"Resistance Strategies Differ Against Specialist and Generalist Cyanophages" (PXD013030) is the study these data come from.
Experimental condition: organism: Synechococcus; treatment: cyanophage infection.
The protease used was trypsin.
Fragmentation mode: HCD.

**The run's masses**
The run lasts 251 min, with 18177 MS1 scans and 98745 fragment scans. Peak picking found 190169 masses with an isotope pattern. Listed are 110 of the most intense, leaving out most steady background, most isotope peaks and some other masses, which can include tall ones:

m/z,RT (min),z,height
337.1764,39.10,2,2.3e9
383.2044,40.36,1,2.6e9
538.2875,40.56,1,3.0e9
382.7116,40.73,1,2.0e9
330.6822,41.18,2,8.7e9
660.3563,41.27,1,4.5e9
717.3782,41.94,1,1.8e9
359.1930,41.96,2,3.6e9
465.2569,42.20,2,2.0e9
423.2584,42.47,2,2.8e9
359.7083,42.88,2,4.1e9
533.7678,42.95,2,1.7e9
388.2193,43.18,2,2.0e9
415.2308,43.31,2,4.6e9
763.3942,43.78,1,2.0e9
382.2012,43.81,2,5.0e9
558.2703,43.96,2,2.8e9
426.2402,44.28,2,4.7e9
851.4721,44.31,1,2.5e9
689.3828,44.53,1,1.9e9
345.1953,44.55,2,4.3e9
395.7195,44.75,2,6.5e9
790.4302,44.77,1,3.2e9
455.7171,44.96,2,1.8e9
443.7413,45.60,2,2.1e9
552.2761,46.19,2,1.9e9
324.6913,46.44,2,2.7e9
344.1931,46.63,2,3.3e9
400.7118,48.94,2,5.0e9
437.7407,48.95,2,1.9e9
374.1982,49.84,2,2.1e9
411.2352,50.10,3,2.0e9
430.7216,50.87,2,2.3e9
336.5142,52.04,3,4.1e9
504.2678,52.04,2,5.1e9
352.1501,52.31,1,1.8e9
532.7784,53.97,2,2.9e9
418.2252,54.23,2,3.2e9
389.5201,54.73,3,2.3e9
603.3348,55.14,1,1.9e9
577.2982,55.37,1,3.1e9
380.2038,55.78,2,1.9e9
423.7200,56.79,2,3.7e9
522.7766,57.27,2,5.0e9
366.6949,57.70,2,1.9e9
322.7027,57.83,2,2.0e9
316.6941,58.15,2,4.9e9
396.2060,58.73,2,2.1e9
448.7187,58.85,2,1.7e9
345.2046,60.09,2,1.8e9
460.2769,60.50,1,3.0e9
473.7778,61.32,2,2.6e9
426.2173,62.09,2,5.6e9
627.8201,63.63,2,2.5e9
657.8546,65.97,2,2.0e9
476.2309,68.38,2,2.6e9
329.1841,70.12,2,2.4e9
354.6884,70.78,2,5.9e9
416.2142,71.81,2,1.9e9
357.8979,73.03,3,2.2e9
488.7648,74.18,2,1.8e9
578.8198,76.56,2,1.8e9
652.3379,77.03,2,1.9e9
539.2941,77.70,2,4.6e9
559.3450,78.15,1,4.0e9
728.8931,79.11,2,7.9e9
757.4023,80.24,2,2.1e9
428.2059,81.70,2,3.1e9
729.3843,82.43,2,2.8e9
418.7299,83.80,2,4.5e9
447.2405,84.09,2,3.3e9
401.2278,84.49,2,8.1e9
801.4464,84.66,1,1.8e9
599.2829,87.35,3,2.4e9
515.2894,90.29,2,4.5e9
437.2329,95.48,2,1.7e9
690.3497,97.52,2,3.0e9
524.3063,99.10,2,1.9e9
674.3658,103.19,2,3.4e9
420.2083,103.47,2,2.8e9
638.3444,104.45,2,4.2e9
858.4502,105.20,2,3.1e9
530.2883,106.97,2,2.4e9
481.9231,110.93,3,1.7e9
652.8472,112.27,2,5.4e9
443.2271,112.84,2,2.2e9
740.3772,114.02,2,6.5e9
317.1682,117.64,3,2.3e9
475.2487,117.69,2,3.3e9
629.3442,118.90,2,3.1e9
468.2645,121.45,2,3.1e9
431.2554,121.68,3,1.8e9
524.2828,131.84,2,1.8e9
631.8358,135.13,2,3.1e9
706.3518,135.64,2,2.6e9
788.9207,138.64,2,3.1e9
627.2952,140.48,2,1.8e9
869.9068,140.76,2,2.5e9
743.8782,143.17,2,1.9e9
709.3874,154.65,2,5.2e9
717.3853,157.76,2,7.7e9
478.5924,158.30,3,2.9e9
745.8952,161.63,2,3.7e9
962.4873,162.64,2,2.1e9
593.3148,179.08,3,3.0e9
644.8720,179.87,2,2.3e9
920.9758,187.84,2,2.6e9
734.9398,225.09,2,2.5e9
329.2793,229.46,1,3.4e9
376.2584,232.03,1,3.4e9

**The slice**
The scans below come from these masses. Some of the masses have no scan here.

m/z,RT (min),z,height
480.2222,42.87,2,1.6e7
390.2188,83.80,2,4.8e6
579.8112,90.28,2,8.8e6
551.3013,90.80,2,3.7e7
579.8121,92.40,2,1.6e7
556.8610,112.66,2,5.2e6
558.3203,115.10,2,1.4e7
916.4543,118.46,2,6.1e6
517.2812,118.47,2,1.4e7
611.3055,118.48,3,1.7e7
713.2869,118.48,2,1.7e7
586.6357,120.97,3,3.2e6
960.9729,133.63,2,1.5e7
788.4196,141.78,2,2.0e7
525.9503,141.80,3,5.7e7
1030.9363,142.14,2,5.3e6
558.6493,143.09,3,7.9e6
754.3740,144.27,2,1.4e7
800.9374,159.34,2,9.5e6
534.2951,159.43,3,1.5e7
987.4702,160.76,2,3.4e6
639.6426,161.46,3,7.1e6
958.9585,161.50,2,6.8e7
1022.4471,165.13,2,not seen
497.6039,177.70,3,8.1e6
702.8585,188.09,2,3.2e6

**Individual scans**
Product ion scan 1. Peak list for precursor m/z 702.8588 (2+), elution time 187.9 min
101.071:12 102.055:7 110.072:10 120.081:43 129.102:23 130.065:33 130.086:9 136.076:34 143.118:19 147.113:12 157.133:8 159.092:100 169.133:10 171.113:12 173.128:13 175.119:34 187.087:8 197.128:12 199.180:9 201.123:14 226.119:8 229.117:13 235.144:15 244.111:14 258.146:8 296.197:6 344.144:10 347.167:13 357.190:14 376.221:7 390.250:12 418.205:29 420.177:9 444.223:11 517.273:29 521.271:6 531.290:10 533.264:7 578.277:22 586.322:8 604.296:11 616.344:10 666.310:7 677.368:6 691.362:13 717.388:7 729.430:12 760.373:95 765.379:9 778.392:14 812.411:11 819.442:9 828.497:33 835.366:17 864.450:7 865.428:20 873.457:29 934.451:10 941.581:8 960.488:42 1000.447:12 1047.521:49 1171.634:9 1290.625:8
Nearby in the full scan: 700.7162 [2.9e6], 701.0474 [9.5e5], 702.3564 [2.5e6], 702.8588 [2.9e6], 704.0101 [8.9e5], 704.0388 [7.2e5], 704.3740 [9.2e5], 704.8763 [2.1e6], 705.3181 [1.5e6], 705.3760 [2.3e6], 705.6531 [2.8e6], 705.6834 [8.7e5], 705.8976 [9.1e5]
Annotated peaks: y1+ +R at 175.119; y3+ +GD at 347.167; y4+ +A at 418.205; y5+ +V at 517.273; y7+ +GW at 760.373; y8+ +L at 873.457; y9+ +S at 960.488; y10+ +S at 1047.521; y12+ +GW at 1290.625; b2+ +LG at 171.113; b3+ +W at 357.190; b4+ +S at 444.223; a2+ at 143.118; int(SL-CO) at 173.128; int(SL) at 201.123; int(SLG) at 258.146; Imm-W at 159.092
Likeliest peptide: LGWSSLGWVAGDR isolated at M+1
Match probability: 0.99

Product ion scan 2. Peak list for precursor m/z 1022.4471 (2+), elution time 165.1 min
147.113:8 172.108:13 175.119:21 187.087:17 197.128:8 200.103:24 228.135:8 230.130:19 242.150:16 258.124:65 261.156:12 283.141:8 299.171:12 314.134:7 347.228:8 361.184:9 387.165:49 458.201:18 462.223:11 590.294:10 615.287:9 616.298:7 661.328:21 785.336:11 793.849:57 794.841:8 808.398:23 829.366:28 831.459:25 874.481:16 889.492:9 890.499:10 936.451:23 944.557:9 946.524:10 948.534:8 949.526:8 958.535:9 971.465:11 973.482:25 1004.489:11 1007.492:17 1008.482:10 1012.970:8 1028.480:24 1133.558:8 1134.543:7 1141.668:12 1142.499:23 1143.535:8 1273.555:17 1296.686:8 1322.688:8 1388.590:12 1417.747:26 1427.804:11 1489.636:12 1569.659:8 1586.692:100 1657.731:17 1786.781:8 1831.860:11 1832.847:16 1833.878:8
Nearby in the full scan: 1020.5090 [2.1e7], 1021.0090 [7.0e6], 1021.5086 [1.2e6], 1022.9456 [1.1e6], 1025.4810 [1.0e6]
Annotated peaks: y1+ +R at 175.119; y3+ +GE at 361.184; y5+ +QT at 590.294; y6+ +A at 661.328; y7+ +F at 808.398; y8+ +Y at 971.465; y9+ +G at 1028.480; y11+ +MN at 1273.555; y12+ +D at 1388.590; y13+ +T at 1489.636; y14+ +P at 1586.692; y14++ at 793.849; y15+ +A at 1657.731; y15++ at 829.366; y16+ +E at 1786.781; b2+ +AW at 258.124; b3+ +E at 387.165; b4+ +A at 458.201; y14-NH3+ at 1569.659; y14-NH3++ at 785.336; a2+ at 230.130; int(AQ-CO) at 172.108; int(AQ) at 200.103; int(PTD) at 314.134
Likeliest peptide: AWEAPTDMNGYFAQTGER
Match probability: 0.99

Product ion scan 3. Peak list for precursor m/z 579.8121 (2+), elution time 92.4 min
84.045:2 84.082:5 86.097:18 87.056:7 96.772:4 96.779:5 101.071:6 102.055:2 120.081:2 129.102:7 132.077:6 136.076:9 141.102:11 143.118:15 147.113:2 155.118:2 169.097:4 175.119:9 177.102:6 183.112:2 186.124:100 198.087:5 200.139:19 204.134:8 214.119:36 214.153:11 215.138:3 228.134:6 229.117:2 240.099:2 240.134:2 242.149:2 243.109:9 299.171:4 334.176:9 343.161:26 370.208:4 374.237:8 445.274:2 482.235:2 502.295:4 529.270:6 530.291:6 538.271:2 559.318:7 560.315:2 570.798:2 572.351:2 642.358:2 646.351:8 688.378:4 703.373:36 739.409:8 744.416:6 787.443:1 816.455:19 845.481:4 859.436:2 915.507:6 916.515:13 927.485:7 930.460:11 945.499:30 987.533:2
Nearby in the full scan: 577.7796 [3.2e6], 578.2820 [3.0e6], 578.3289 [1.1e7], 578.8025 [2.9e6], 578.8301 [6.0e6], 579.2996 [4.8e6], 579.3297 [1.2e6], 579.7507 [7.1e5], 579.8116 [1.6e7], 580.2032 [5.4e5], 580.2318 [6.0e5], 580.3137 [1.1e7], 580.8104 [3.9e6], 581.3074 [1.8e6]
Annotated peaks: y1+ +K at 147.113; y2+ +G at 204.134; y4+ +GL at 374.237; y5+ +A at 445.274; y6+ +G at 502.295; y7+ +G at 559.318; y8+ +S at 646.351; y9+ +G at 703.373; y10+ +L at 816.455; y11+ +E at 945.499; b2+ +[Carbamidomethyl]-GV at 214.119; b3+ +E at 343.161; y1-H2O+ at 129.102; y11-H2O+ at 927.485; a1+ at 87.056; a2+ at 186.124; precursor-H2O++ at 570.798; int(GLG) at 228.134; int(VE) at 229.117; int(AGL) at 242.149; int(GGAG) at 243.109; int(GAGL) at 299.171; Imm-E-H2O at 84.045; Imm-K-NH3 at 84.082; Imm-L/I at 86.097; Imm-E at 102.055
Likeliest peptide: [Carbamidomethyl]-GVELGSGGAGLGK
Match probability: 0.70

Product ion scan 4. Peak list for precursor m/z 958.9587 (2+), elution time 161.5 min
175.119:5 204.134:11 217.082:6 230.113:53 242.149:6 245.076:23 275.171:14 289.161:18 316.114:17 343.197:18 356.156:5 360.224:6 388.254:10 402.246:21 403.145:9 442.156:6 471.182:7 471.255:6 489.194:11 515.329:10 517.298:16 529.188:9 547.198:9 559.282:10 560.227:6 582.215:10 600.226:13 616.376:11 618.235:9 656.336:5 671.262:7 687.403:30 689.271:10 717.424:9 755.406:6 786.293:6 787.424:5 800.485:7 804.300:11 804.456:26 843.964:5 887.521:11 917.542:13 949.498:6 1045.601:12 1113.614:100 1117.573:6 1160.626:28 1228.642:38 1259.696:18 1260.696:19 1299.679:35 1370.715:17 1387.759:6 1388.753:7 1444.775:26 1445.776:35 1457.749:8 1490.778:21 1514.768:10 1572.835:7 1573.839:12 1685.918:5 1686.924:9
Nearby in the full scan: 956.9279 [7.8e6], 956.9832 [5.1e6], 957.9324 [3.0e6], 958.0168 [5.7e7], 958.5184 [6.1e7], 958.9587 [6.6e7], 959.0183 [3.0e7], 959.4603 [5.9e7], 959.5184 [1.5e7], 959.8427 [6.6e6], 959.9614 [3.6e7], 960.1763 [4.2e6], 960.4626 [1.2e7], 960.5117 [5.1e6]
Annotated peaks: y2+ +GK at 204.134; y3+ +A at 275.171; y4+ +L at 388.254; y5+ +E at 517.298; y7+ +GI at 687.403; y8+ +I at 800.485; y9+ +S at 887.521; y11+ +PE at 1113.614; y12+ +D at 1228.642; y13+ +A at 1299.679; y14+ +A at 1370.715; y15+ +S at 1457.749; y16+ +G at 1514.768; b2+ +DE at 245.076; b3+ +A at 316.114; b4+ +S at 403.145; b6+ +GS at 547.198; b7+ +A at 618.235; b8+ +A at 689.271; b9+ +D at 804.300; b5-H2O+ at 442.156; b6-H2O+ at 529.188; b7-H2O+ at 600.226; b8-H2O+ at 671.262; b9-H2O+ at 786.293; a2+ at 217.082; int(LAG) at 242.149
Likeliest peptide: DEASGSAADPESIGIELAGK
Match probability: 0.99
Likely also present: TQLQGQVDQLSTTIINR (2+, m/z 958.02): y1+ at 175.119; b2+ at 230.113; y2+ at 289.161; b3+ at 343.197; y3+ at 402.246; b4+ at 471.255; y4+ at 515.329; y5+ at 616.376; b6+ at 656.336; y6+ at 717.424; b7+ at 755.406; y7+ at 804.456; y8+ at 917.542; y9+ at 1045.601; y10+ at 1160.626; y11+ at 1259.696; y12+ at 1387.759; y13+ at 1444.775; y14+ at 1572.835; y15+ at 1685.918

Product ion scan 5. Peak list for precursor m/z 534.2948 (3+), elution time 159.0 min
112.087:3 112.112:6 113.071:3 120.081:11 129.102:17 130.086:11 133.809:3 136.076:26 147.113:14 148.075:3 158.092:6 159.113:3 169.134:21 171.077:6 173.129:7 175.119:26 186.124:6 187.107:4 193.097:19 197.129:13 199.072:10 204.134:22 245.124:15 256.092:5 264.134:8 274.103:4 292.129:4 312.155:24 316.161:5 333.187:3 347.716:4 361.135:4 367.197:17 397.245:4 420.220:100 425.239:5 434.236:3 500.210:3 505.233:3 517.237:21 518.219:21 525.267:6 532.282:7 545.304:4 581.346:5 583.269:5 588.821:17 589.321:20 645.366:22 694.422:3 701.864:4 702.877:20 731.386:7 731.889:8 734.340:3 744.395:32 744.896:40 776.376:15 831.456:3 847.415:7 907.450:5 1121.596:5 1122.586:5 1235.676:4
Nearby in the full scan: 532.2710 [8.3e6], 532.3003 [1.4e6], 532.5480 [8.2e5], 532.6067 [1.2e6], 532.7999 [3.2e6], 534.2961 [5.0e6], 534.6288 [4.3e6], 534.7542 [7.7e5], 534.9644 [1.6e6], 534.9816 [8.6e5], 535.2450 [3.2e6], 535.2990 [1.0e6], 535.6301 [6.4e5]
Annotated peaks: y1+ +K at 147.113; y2+ +G at 204.134; y3+ +Y at 367.197; y5+ +SE at 583.269; y8+ +PLN at 907.450; y9++ +R at 532.282; y10++ +L at 588.821; y11++ +L at 645.366; y12++ +D at 702.877; y13++ +G at 731.386; b2+ +[Delta:H(2)C(2)]-LG at 197.129; b3+ +D at 312.155; b4+ +L at 425.239; b6+ +LR at 694.422; b6++ at 347.716; y1-H2O+ at 129.102; y1-NH3+ at 130.086; y2-H2O+ at 186.124; y2-NH3+ at 187.107; a1+ at 112.112; a2+ at 169.134; a4+ at 397.245; Imm-R-NH3 at 112.087; Imm-Y at 136.076; y10++ iso1 at 589.321; y13++ iso1 at 731.889
Likeliest peptide: [Delta:H(2)C(2)]-LGDLLRPLNSEYGK
Match probability: 0.80

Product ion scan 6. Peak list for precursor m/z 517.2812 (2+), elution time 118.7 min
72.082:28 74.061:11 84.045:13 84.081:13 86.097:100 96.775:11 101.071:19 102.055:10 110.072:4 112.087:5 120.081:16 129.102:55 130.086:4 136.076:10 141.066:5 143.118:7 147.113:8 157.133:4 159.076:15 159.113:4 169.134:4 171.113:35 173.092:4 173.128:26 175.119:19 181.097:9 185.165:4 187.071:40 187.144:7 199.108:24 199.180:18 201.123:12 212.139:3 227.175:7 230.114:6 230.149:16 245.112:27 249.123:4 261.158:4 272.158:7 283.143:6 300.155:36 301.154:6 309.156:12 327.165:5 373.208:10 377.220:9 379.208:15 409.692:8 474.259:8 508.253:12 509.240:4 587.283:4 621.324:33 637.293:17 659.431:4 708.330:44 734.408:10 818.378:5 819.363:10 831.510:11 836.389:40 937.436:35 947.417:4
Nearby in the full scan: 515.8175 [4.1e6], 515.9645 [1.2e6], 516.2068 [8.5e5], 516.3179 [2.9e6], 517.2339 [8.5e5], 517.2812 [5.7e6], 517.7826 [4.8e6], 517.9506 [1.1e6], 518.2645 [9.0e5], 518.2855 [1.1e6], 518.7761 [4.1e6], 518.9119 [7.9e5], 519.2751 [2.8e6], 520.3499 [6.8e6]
Annotated peaks: y2+ +PE at 245.112; y3+ +K at 373.208; y4+ +T at 474.259; y5+ +F at 621.324; y6+ +I at 734.408; b2+ +GE at 187.071; b3+ +L at 300.155; a2+ at 159.076; a3+ at 272.158; int(FTK) at 377.220; Imm-T at 74.061; Imm-E-H2O at 84.045; Imm-K-NH3 at 84.081; Imm-L/I at 86.097; Imm-E at 102.055; Imm-F at 120.081
Likeliest peptide: GELIFTKPE
Match probability: 0.99

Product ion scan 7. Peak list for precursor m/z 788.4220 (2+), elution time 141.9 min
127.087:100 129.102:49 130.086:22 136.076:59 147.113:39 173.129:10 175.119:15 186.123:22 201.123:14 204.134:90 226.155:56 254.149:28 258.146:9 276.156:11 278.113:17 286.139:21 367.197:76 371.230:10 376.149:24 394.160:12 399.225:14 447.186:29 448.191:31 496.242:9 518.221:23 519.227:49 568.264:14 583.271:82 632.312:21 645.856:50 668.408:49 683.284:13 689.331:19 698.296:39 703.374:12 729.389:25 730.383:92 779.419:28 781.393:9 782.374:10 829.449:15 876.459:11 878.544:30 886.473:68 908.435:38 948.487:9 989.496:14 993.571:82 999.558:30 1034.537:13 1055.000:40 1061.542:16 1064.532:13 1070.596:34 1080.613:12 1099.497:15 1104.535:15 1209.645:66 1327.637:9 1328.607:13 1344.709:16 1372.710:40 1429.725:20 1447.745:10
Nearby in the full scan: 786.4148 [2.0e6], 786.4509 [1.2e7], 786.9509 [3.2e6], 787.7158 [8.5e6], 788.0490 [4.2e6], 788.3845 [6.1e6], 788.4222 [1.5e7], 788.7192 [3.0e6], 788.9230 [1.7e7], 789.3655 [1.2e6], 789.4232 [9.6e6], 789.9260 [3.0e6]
Annotated peaks: y1+ +K at 147.113; y2+ +G at 204.134; y3+ +Y at 367.197; y4+ +E at 496.242; y5+ +S at 583.271; y6+ +N[Deamidated] at 698.296; y8+ +PL at 908.435; y9+ +R at 1064.532; y11++ +LL at 645.856; y12++ +D at 703.374; b3+ +LGD at 286.139; b4+ +L at 399.225; b6+ +LR at 668.408; b8+ +PL at 878.544; b9+ +N[Deamidated] at 993.571; b10+ +S at 1080.613; b11+ +E at 1209.645; b12+ +Y at 1372.710; b13+ +G at 1429.725; y1-H2O+ at 129.102; y1-NH3+ at 130.086; y2-H2O+ at 186.123; a3+ at 258.146; a4+ at 371.230; a12+ at 1344.709; precursor-H2O++ at 779.419; Imm-Y at 136.076
Likeliest peptide: LGDLLRPLN[Deamidated]SEYGK
Match probability: 0.99

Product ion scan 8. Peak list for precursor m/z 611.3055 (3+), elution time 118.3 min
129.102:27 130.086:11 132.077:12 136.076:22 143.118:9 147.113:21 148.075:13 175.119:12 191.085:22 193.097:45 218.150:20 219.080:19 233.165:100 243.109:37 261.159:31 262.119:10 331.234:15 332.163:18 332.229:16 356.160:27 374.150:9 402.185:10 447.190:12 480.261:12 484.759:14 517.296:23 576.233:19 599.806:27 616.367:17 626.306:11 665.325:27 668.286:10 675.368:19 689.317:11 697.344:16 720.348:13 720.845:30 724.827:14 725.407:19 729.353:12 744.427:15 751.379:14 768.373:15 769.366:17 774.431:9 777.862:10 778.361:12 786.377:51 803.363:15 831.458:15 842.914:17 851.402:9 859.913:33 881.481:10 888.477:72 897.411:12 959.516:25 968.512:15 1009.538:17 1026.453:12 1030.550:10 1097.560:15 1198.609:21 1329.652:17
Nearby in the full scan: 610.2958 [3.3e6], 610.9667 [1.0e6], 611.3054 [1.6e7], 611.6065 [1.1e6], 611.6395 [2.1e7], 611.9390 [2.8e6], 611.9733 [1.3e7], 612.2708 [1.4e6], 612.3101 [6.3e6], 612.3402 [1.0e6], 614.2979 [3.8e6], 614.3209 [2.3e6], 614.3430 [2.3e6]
Annotated peaks: y1+ +K at 147.113; y2+ +A at 218.150; y3+ +L at 331.234; y5+ +GE at 517.296; y6+ +V at 616.367; y7+ +Q at 744.427; y8+ +H at 881.481; y9+ +S at 968.512; y9++ at 484.759; y10+ +E at 1097.560; y11+ +T at 1198.609; y11++ at 599.806; y12+ +M at 1329.652; y12++ at 665.325; y13++ +Q at 729.353; y14++ +N at 786.377; y15++ +F at 859.913; b2+ +IF at 261.159; y1-H2O+ at 129.102; y1-NH3+ at 130.086; y13-H2O++ at 720.348; y13-NH3++ at 720.845; y14-NH3++ at 777.862; y15-NH3++ at 851.402; a2+ at 233.165; int(NQ) at 243.109; int(FN) at 262.119; int(NQM) at 374.150; y14-NH3++ iso1 at 778.361
Likeliest peptide: IFNQMTESHQVGELAK
Match probability: 0.99
Likely also present: M[Oxidation]AIDEINAAGGVEVDGKK (3+, m/z 611.64): b2+ at 219.080; b3+ at 332.163; y3+ at 332.229; b4+ at 447.190; b5+ at 576.233; y6+ at 675.368; b6+ at 689.317; y7+ at 774.431; b7+ at 803.363; y8+ at 831.458; y9+ at 888.477; y10+ at 959.516; y11+ at 1030.550

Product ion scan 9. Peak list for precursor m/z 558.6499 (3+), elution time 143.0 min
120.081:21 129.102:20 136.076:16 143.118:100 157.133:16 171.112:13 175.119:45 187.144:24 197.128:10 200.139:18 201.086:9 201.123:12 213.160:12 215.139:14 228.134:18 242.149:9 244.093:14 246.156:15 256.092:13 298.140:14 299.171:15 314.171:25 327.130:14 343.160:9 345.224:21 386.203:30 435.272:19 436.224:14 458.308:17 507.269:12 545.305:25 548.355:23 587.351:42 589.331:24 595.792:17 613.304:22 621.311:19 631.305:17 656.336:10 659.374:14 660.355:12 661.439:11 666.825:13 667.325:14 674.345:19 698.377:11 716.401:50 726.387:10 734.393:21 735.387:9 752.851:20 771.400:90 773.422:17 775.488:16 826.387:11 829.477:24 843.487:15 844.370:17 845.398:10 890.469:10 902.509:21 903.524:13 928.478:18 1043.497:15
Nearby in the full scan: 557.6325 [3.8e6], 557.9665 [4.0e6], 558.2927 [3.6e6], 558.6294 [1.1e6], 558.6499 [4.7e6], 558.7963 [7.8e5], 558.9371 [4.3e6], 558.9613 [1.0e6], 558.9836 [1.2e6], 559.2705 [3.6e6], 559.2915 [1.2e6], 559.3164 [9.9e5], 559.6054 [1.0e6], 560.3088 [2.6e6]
Annotated peaks: y1+ +R at 175.119; y4+ +EQI at 545.305; y5+ +E at 674.345; y6+ +P at 771.400; y6++ at 386.203; b4+ at 435.272; b5+ +L at 548.355; b6+ +L at 661.439; b7+ +N at 775.488; y5-H2O+ at 656.336; a2+ at 157.133
Likeliest peptide: LALHLLNQPEEQIR
Match probability: 0.99

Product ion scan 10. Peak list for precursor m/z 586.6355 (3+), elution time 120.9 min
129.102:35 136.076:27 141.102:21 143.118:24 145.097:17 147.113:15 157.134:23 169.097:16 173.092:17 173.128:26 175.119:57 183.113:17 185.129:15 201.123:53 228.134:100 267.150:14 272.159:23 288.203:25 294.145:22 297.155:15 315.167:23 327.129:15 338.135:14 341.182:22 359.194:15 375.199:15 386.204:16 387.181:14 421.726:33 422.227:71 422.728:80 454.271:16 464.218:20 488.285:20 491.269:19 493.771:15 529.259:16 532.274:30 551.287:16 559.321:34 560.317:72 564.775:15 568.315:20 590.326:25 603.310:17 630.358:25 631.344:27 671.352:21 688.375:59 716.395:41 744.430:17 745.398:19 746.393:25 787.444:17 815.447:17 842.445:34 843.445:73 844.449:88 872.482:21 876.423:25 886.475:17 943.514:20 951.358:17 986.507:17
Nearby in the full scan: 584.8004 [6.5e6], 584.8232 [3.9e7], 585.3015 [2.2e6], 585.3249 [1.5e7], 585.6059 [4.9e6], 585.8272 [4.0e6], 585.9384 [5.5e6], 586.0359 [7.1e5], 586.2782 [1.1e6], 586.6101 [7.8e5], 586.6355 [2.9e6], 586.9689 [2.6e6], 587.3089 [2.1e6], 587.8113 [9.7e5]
Annotated peaks: y1+ +R at 175.119; y3+ +AE at 375.199; y4+ +L at 488.285; y5+ +A at 559.321; y6+ +A at 630.358; y8+ +NA at 815.447; y9+ +A at 886.475; b6++ at 387.181; b9++ +VAN at 529.259; b10++ +A at 564.775; a2+ at 294.145; Imm-Y at 136.076
Likeliest peptide: [Carbamidomethyl]-TYSQHVVANAAALAER
Match probability: 0.65
Also possible: TYSQH[Carbamidomethyl]VVANAAALAER (0.05)
The fragments leave the site open.

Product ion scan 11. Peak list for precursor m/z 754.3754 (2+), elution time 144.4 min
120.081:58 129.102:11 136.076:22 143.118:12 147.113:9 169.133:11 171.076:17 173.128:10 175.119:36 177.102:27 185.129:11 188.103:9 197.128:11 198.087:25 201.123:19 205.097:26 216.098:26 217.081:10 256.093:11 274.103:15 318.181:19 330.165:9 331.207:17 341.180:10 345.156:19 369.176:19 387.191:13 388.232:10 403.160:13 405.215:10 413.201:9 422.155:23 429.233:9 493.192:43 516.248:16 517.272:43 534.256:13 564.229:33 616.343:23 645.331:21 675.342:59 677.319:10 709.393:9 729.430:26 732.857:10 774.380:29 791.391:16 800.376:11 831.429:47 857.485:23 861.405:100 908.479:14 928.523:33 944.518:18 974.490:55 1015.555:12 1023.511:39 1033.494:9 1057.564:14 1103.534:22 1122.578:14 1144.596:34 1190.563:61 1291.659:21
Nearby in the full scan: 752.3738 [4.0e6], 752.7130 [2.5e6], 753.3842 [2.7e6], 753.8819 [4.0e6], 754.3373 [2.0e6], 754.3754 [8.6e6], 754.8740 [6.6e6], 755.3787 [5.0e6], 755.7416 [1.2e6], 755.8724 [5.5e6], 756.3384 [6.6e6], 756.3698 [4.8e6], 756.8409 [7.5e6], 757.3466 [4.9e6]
Annotated peaks: y1+ +R at 175.119; y3+ +GV at 331.207; y5+ +GE at 517.272; y6+ +Q at 645.331; y7+ +E at 774.380; y8+ +S at 861.405; y9+ +I at 974.490; y10+ +E at 1103.534; y11+ +S at 1190.563; b2+ +GF at 205.097; b3+ +I at 318.181; b4+ +S at 405.215; b5+ +E at 534.256; b5-H2O+ at 516.248; a2+ at 177.102; int(ISE) at 330.165; Imm-F at 120.081
Likeliest peptide: GFISEISEQGEGVR
Match probability: 0.99

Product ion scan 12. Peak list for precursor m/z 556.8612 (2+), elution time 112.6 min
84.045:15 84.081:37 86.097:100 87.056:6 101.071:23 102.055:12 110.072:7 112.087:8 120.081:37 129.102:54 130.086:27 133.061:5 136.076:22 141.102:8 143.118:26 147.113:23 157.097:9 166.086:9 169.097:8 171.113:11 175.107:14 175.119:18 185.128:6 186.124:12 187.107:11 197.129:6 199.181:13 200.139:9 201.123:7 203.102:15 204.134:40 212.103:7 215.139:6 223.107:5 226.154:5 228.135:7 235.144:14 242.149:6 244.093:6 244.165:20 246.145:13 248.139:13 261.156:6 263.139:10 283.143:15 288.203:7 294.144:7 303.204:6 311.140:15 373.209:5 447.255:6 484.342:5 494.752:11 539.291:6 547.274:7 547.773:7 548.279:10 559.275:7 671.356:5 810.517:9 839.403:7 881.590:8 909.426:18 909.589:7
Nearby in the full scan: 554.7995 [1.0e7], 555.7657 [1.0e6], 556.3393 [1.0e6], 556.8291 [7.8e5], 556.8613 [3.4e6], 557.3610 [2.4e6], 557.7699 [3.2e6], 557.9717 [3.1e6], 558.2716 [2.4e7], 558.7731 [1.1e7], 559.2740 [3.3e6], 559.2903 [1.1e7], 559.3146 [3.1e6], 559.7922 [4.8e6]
Annotated peaks: y1+ +K at 147.113; y2+ +G at 204.134; y3+ +V at 303.204; y5+ +GS at 447.255; b8+ at 810.517; b9+ +V at 909.589; y1-H2O+ at 129.102; y1-NH3+ at 130.086; y2-H2O+ at 186.124; y2-NH3+ at 187.107; y4-NH3+ at 373.209; a9+ at 881.590; Imm-K-NH3 at 84.081; Imm-L/I at 86.097; Imm-R-NH3 at 112.087
Likeliest peptide: RLIALVGSVGK
Match probability: 0.90

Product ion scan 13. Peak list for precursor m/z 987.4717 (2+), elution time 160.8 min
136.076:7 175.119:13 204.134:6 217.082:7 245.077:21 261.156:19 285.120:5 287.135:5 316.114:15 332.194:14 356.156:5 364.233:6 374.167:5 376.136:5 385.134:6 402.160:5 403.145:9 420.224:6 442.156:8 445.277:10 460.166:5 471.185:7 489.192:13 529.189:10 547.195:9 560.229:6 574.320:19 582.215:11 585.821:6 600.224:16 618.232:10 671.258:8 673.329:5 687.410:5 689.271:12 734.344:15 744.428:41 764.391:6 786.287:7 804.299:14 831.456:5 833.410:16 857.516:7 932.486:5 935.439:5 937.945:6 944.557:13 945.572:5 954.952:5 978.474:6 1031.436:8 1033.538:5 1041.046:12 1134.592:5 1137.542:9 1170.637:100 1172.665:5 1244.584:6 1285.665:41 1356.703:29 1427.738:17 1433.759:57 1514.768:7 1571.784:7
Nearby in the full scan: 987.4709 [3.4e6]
Annotated peaks: none
Likeliest peptide: no confident match

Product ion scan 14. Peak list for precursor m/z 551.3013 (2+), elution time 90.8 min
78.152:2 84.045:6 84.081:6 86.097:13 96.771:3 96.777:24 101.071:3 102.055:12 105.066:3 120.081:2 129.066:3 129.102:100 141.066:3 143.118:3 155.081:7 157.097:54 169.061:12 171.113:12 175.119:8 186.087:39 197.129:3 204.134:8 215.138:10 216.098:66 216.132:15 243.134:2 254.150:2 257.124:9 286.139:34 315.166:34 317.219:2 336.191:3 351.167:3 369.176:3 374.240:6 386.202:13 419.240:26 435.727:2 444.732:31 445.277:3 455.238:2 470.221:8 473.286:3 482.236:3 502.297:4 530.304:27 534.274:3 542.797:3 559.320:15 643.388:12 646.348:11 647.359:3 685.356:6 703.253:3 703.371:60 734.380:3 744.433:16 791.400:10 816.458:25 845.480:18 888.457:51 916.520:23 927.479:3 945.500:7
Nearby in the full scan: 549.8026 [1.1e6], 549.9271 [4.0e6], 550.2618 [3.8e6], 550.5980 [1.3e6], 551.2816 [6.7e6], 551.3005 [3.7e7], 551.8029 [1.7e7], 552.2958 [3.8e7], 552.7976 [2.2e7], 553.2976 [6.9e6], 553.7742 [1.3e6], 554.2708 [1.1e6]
Annotated peaks: y2+ +GK at 204.134; y3+ +L at 317.219; y4+ +G at 374.240; y5+ +A at 445.277; y6+ +G at 502.297; y7+ +G at 559.320; y8+ +S at 646.348; y9+ +G at 703.371; y10+ +L at 816.458; y11+ +E at 945.500; b2+ +GV at 157.097; b3+ +E at 286.139; y8-NH3++ at 315.166; y9-H2O+ at 685.356; a2+ at 129.102; int(GA-CO) at 101.071; int(GA) at 129.066; int(LG-CO) at 143.118; int(LG) at 171.113; int(GGA) at 186.087; int(EL-CO) at 215.138; int(EL) at 243.134; Imm-E-H2O at 84.045; Imm-K-NH3 at 84.081; Imm-L/I at 86.097; Imm-E at 102.055
Likeliest peptide: GVELGSGGAGLGK
Match probability: 0.99

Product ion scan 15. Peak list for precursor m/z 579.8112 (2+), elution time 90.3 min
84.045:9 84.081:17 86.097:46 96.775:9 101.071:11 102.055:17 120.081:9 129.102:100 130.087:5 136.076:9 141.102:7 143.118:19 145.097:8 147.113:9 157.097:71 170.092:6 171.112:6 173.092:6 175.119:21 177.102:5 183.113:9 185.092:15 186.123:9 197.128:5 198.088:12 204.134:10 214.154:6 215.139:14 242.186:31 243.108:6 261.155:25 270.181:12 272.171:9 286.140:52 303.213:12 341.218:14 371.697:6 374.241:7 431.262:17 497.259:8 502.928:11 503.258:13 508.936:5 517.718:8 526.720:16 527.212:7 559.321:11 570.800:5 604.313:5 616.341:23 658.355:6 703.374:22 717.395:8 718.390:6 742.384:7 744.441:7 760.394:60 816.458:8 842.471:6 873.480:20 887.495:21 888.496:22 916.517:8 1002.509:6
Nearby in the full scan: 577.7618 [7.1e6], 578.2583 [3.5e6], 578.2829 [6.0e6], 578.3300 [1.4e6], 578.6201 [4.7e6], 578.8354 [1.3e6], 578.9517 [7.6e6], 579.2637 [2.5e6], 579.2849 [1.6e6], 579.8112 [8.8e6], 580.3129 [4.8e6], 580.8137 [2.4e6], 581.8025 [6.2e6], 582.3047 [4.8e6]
Annotated peaks: none
Likeliest peptide: unassigned

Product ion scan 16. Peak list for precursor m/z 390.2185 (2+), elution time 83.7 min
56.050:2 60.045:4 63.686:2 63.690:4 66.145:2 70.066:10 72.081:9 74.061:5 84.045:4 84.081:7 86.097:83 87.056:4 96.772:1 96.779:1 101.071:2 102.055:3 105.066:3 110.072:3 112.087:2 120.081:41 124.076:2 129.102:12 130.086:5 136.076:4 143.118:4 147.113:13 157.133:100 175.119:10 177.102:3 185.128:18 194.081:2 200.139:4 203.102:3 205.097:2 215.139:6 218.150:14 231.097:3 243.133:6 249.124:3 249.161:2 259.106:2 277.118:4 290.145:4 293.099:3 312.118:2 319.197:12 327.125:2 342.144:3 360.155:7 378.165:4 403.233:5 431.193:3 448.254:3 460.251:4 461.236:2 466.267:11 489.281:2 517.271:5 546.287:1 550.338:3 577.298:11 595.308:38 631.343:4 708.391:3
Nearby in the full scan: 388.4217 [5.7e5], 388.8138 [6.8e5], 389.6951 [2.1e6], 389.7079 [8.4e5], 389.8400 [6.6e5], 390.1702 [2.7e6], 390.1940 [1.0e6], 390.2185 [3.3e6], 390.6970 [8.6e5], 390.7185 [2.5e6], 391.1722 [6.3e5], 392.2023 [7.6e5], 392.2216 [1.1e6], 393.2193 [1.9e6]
Annotated peaks: y1+ +K at 147.113; y2+ +A at 218.150; y3+ +T at 319.197; y4+ +F at 466.267; y5+ +E at 595.308; y6+ +I at 708.391; b2+ +AI at 185.128; b4+ +EF at 461.236; y1-H2O+ at 129.102; y1-NH3+ at 130.086; y2-H2O+ at 200.139; y4-H2O+ at 448.254; y5-H2O+ at 577.298; a2+ at 157.133; int(IE-CO) at 215.139; int(IE) at 243.133; int(FT) at 249.124; int(EF-H2O) at 259.106; int(EF) at 277.118; int(EFT-H2O) at 360.155; int(EFT) at 378.165; Imm-T at 74.061; Imm-E-H2O at 84.045; Imm-K-NH3 at 84.081; Imm-L/I at 86.097; Imm-E at 102.055; Imm-F at 120.081
Likeliest peptide: AIEFTAK
Match probability: 0.99

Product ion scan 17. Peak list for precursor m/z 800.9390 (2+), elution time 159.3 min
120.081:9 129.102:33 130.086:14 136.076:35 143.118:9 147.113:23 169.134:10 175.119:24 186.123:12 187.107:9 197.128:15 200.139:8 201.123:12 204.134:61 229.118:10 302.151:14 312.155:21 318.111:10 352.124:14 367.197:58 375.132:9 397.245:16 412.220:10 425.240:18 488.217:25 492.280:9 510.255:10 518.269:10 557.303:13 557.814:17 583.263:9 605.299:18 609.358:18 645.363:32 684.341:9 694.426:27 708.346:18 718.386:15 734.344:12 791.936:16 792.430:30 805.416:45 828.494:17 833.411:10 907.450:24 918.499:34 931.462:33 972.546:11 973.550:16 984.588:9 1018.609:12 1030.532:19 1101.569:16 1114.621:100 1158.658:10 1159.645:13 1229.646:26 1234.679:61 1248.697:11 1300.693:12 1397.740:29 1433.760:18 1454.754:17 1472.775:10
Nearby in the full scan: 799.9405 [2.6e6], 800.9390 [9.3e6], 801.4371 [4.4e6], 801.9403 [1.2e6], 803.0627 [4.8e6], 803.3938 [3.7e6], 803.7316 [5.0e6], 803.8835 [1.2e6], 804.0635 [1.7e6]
Relative to scan 7, the neutral mass is about 25.03 Da heavier. Recurring here: that scan's y1+, y2+ and y3+. Shifted by that mass: scan 7's b9+ to 1018.609, b11+ to 1234.679, b12+ to 1397.740, b13+ to 1454.754.
Annotated peaks: y1+ +K at 147.113; y2+ +G at 204.134; y3+ +Y at 367.197; y8+ at 907.450; y11++ +LLR at 645.363; b2+ +[Delta:H(2)C(2)]-LG at 197.128; b3+ +D at 312.155; b4+ +L at 425.240; b6+ +LR at 694.426; b9+ +PLN at 1018.609; b11+ +SE at 1234.679; b12+ +Y at 1397.740; b13+ +G at 1454.754; y1-H2O+ at 129.102; y1-NH3+ at 130.086; y2-H2O+ at 186.123; y2-NH3+ at 187.107; a2+ at 169.134; a4+ at 397.245; precursor-H2O++ at 791.936; precursor-NH3++ at 792.430; int(DL-CO) at 201.123; int(DL) at 229.118; int(PLNS) at 412.220; Imm-Y at 136.076
Likeliest peptide: [Delta:H(2)C(2)]-LGDLLRPLNSEYGK
Match probability: 0.85

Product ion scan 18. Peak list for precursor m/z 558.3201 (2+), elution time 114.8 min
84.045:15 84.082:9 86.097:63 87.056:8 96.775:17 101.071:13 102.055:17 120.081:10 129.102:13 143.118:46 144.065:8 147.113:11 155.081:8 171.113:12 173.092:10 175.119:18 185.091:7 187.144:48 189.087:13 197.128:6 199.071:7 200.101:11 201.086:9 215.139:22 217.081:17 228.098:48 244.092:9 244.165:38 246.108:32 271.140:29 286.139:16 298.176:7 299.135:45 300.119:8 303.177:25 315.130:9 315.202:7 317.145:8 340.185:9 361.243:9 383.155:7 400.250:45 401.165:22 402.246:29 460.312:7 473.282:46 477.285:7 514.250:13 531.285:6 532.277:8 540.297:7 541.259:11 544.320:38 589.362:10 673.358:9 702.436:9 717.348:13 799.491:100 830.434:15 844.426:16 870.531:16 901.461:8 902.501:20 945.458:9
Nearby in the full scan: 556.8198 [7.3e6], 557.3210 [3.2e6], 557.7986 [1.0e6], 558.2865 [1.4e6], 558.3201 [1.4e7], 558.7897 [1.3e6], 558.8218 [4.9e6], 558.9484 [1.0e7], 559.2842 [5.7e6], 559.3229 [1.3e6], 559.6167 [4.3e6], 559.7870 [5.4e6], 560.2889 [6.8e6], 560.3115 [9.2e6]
Annotated peaks: y1+ +K at 147.113; y3+ +TL at 361.243; y4+ +V at 460.312; y6+ +LE at 702.436; y7+ +P at 799.491; y7++ at 400.250; y8+ +A at 870.531; b3+ +SGT at 246.108; b4+ +A at 317.145; y1-H2O+ at 129.102; y9-H2O++ at 477.285; b3-H2O+ at 228.098; b4-H2O+ at 299.135; int(PLE) at 340.185; Imm-E-H2O at 84.045; Imm-K-NH3 at 84.082; Imm-L/I at 86.097; Imm-E at 102.055
Likeliest peptide: SGTAPLEVTLK
Match probability: 0.99
Likely also present: DTTTIVAEGNEAAVGAR (3+, m/z 558.95): y1+ at 175.119; b2+ at 217.081; y3+ at 303.177; y4+ at 402.246; y5+ at 473.282; y6+ at 544.320; y7+ at 673.358; y9+ at 844.426

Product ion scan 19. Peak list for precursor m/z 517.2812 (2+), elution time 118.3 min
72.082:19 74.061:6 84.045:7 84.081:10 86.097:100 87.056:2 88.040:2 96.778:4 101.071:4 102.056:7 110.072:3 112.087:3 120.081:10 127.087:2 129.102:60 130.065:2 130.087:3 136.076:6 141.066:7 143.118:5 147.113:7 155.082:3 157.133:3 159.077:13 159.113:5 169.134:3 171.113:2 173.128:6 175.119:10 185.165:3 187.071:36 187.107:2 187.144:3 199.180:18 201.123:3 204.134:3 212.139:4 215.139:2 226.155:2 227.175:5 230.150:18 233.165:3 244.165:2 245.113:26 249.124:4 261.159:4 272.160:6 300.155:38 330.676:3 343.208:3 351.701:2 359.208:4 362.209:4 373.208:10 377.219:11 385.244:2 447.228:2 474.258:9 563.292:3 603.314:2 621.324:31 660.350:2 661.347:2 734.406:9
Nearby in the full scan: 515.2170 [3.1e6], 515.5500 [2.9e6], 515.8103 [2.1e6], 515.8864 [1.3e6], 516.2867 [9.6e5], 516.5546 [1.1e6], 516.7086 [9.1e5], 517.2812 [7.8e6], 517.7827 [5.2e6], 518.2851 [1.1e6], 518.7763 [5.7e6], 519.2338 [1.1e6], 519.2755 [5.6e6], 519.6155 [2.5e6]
The same precursor as scan 6 and at about the same time. Recurring here: that scan's b2+, b3+, y2+, y3+, y4+, y5+ and y6+.
Annotated peaks: y2+ +PE at 245.113; y3+ +K at 373.208; y4+ +T at 474.258; y5+ +F at 621.324; y6+ +I at 734.406; b2+ +GE at 187.071; b3+ +L at 300.155; y5-H2O+ at 603.314; a2+ at 159.077; a3+ at 272.160; int(LI-CO) at 199.180; int(TK-H2O) at 212.139; int(KP) at 226.155; int(LI) at 227.175; int(TK) at 230.150; int(IF-CO) at 233.165; int(FT) at 249.124; int(IF) at 261.159; int(FTK-H2O) at 359.208; int(IFT) at 362.209; int(FTK) at 377.219; Imm-T at 74.061; Imm-E-H2O at 84.045; Imm-K-NH3 at 84.081; Imm-L/I at 86.097; Imm-E at 102.056; Imm-F at 120.081
Likeliest peptide: GELIFTKPE
Match probability: 0.99

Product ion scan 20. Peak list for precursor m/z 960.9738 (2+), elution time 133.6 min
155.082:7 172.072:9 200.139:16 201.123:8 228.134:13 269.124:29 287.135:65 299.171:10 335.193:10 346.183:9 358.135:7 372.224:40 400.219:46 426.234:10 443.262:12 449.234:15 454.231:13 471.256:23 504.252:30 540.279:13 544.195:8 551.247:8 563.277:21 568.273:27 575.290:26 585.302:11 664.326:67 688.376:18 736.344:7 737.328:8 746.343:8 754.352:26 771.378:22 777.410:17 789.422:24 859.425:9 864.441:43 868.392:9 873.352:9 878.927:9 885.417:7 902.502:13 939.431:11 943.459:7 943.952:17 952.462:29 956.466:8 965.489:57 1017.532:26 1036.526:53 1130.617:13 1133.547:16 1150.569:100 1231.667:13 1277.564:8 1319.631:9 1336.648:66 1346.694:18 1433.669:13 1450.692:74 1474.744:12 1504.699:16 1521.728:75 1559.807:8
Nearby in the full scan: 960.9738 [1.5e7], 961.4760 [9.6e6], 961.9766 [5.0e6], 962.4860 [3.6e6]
Annotated peaks: y3+ +STK at 335.193; y4+ +N at 449.234; y5+ +N at 563.277; y6+ +T at 664.326; y7+ +I at 777.410; y8+ +S at 864.441; y9+ +T at 965.489; y10+ +A at 1036.526; y11+ +N at 1150.569; y12+ +W at 1336.648; y13+ +N at 1450.692; y14+ +A at 1521.728; b3+ +ATN at 287.135; b4+ +I at 400.219; b5+ +A at 471.256; b6+ +N at 585.302; b7+ +W at 771.378; b8+ +N at 885.417; b9+ +A at 956.466; y11-NH3+ at 1133.547; y12-NH3+ at 1319.631; y13-NH3+ at 1433.669; y14-NH3+ at 1504.699; b2-H2O+ at 155.082; b3-H2O+ at 269.124; b5-NH3+ at 454.231; b6-NH3+ at 568.273; b7-NH3+ at 754.352; b8-NH3+ at 868.392; b9-NH3+ at 939.431; a4+ at 372.224; a5+ at 443.262; precursor-NH3++ at 952.462; int(NI-CO) at 200.139; int(SI) at 201.123; int(NI) at 228.134; int(NIA) at 299.171
Likeliest peptide: ATNIANWNATSITNNSTK
Match probability: 0.99

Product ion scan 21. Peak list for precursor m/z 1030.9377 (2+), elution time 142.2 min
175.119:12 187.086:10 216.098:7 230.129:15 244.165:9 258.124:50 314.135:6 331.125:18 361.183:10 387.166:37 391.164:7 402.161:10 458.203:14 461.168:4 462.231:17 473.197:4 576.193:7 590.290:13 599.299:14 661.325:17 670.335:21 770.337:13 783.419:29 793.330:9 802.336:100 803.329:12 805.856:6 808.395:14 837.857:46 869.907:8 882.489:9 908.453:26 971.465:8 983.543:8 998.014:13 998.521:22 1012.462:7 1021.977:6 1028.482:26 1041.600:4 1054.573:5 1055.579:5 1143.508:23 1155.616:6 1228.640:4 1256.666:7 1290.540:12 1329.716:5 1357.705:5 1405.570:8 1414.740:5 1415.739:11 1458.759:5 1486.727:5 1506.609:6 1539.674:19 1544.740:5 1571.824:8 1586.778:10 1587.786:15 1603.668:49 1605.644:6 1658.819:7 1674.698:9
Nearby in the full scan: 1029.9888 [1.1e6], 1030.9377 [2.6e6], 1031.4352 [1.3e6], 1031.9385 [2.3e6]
Relative to scan 2, the neutral mass is about 16.98 Da heavier. The peaks in common include that scan's b4+, y1+, y3+, y5+, y6+, y7+, y8+ and y9+. Shifted by that mass, divided by the ion's charge: scan 2's y11+ to 1290.540, y12+ to 1405.570, y13+ to 1506.609, y14+ to 1603.668, y14++ to 802.336.
Annotated peaks: y1+ +R at 175.119; y3+ +GE at 361.183; y4+ +T at 462.231; y5+ +Q at 590.290; y6+ +A at 661.325; y7+ +F at 808.395; y8+ +Y at 971.465; y9+ +G at 1028.482; y10+ +N[Deamidated] at 1143.508; y11+ +M[Oxidation] at 1290.540; y12+ +D at 1405.570; y13+ +T at 1506.609; y14+ +P at 1603.668; y14++ at 802.336; y15+ +A at 1674.698; y15++ at 837.857; b2+ +AW at 258.124; b3+ +E at 387.166; b4+ +A at 458.203; y14-CH4SO+ at 1539.674; y14-CH4SO++ at 770.337; y14-H2O++ at 793.330; y15-CH4SO++ at 805.856; a2+ at 230.129; int(PTD) at 314.135; int(PTDM[Oxidation]) at 461.168; int(PTDM[Oxidation]N[Deamidated]) at 576.193
Likeliest peptide: AWEAPTDM[Oxidation]N[Deamidated]GYFAQTGER
Match probability: 0.99

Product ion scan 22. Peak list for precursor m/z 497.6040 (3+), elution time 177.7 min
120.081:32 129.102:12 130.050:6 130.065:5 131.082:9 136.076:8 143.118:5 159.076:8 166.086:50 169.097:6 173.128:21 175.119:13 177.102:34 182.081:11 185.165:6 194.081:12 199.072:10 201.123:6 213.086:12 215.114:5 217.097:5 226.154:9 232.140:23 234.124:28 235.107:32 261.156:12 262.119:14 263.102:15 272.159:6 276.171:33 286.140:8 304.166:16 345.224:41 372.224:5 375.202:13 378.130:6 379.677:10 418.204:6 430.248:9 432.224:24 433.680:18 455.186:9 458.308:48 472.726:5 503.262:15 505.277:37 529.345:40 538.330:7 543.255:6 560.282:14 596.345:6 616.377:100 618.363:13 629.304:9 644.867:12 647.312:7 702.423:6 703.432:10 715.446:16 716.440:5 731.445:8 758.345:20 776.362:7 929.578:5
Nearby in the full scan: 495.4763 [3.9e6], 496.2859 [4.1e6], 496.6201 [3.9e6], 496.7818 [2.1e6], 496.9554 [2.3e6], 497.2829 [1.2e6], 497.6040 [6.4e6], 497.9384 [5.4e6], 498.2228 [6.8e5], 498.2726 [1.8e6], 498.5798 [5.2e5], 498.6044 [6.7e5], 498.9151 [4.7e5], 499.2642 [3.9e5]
Annotated peaks: y1+ +R at 175.119; y2+ +G at 232.140; y3+ +L at 345.224; y4+ +L at 458.308; y5+ +A at 529.345; y6+ +S at 616.377; y7+ +V at 715.446; b2+ +[Carbamidomethyl]-FV at 304.166; b3+ +Q at 432.224; b4+ +A at 503.262; b5+ +G at 560.282; b6+ +S at 647.312; b7+ +E at 776.362; y2-NH3+ at 215.114; b5-NH3+ at 543.255; b6-H2O+ at 629.304; b7-H2O+ at 758.345; a1+ at 177.102; a2+ at 276.171; int(SA-CO) at 131.082; int(SA) at 159.076; int(SAL) at 272.159; Imm-F at 120.081
Likeliest peptide: [Carbamidomethyl]-FVQAGSEVSALLGR
Match probability: 0.70

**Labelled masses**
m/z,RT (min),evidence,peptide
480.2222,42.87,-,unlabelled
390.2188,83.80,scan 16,AIEFTAK
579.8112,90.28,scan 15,unlabelled
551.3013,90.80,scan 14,GVELGSGGAGLGK
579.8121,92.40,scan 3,[Carbamidomethyl]-GVELGSGGAGLGK (uncertain)
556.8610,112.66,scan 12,RLIALVGSVGK
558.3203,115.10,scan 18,SGTAPLEVTLK
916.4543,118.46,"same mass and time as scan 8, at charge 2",IFNQMTESHQVGELAK
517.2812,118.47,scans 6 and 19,GELIFTKPE
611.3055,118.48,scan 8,IFNQMTESHQVGELAK
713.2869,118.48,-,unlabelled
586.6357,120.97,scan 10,[Carbamidomethyl]-TYSQHVVANAAALAER (uncertain)
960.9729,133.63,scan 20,ATNIANWNATSITNNSTK
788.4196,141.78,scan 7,LGDLLRPLN[Deamidated]SEYGK
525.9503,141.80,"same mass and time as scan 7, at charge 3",LGDLLRPLN[Deamidated]SEYGK
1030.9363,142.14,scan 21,AWEAPTDM[Oxidation]N[Deamidated]GYFAQTGER
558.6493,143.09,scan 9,LALHLLNQPEEQIR
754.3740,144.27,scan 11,GFISEISEQGEGVR
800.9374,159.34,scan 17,[Delta:H(2)C(2)]-LGDLLRPLNSEYGK
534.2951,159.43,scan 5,[Delta:H(2)C(2)]-LGDLLRPLNSEYGK (uncertain)
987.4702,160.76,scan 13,unlabelled
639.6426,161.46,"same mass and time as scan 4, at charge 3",DEASGSAADPESIGIELAGK
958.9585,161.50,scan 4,DEASGSAADPESIGIELAGK
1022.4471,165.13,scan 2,AWEAPTDMNGYFAQTGER
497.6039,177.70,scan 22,[Carbamidomethyl]-FVQAGSEVSALLGR (uncertain)
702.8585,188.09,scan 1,LGWSSLGWVAGDR isolated at M+1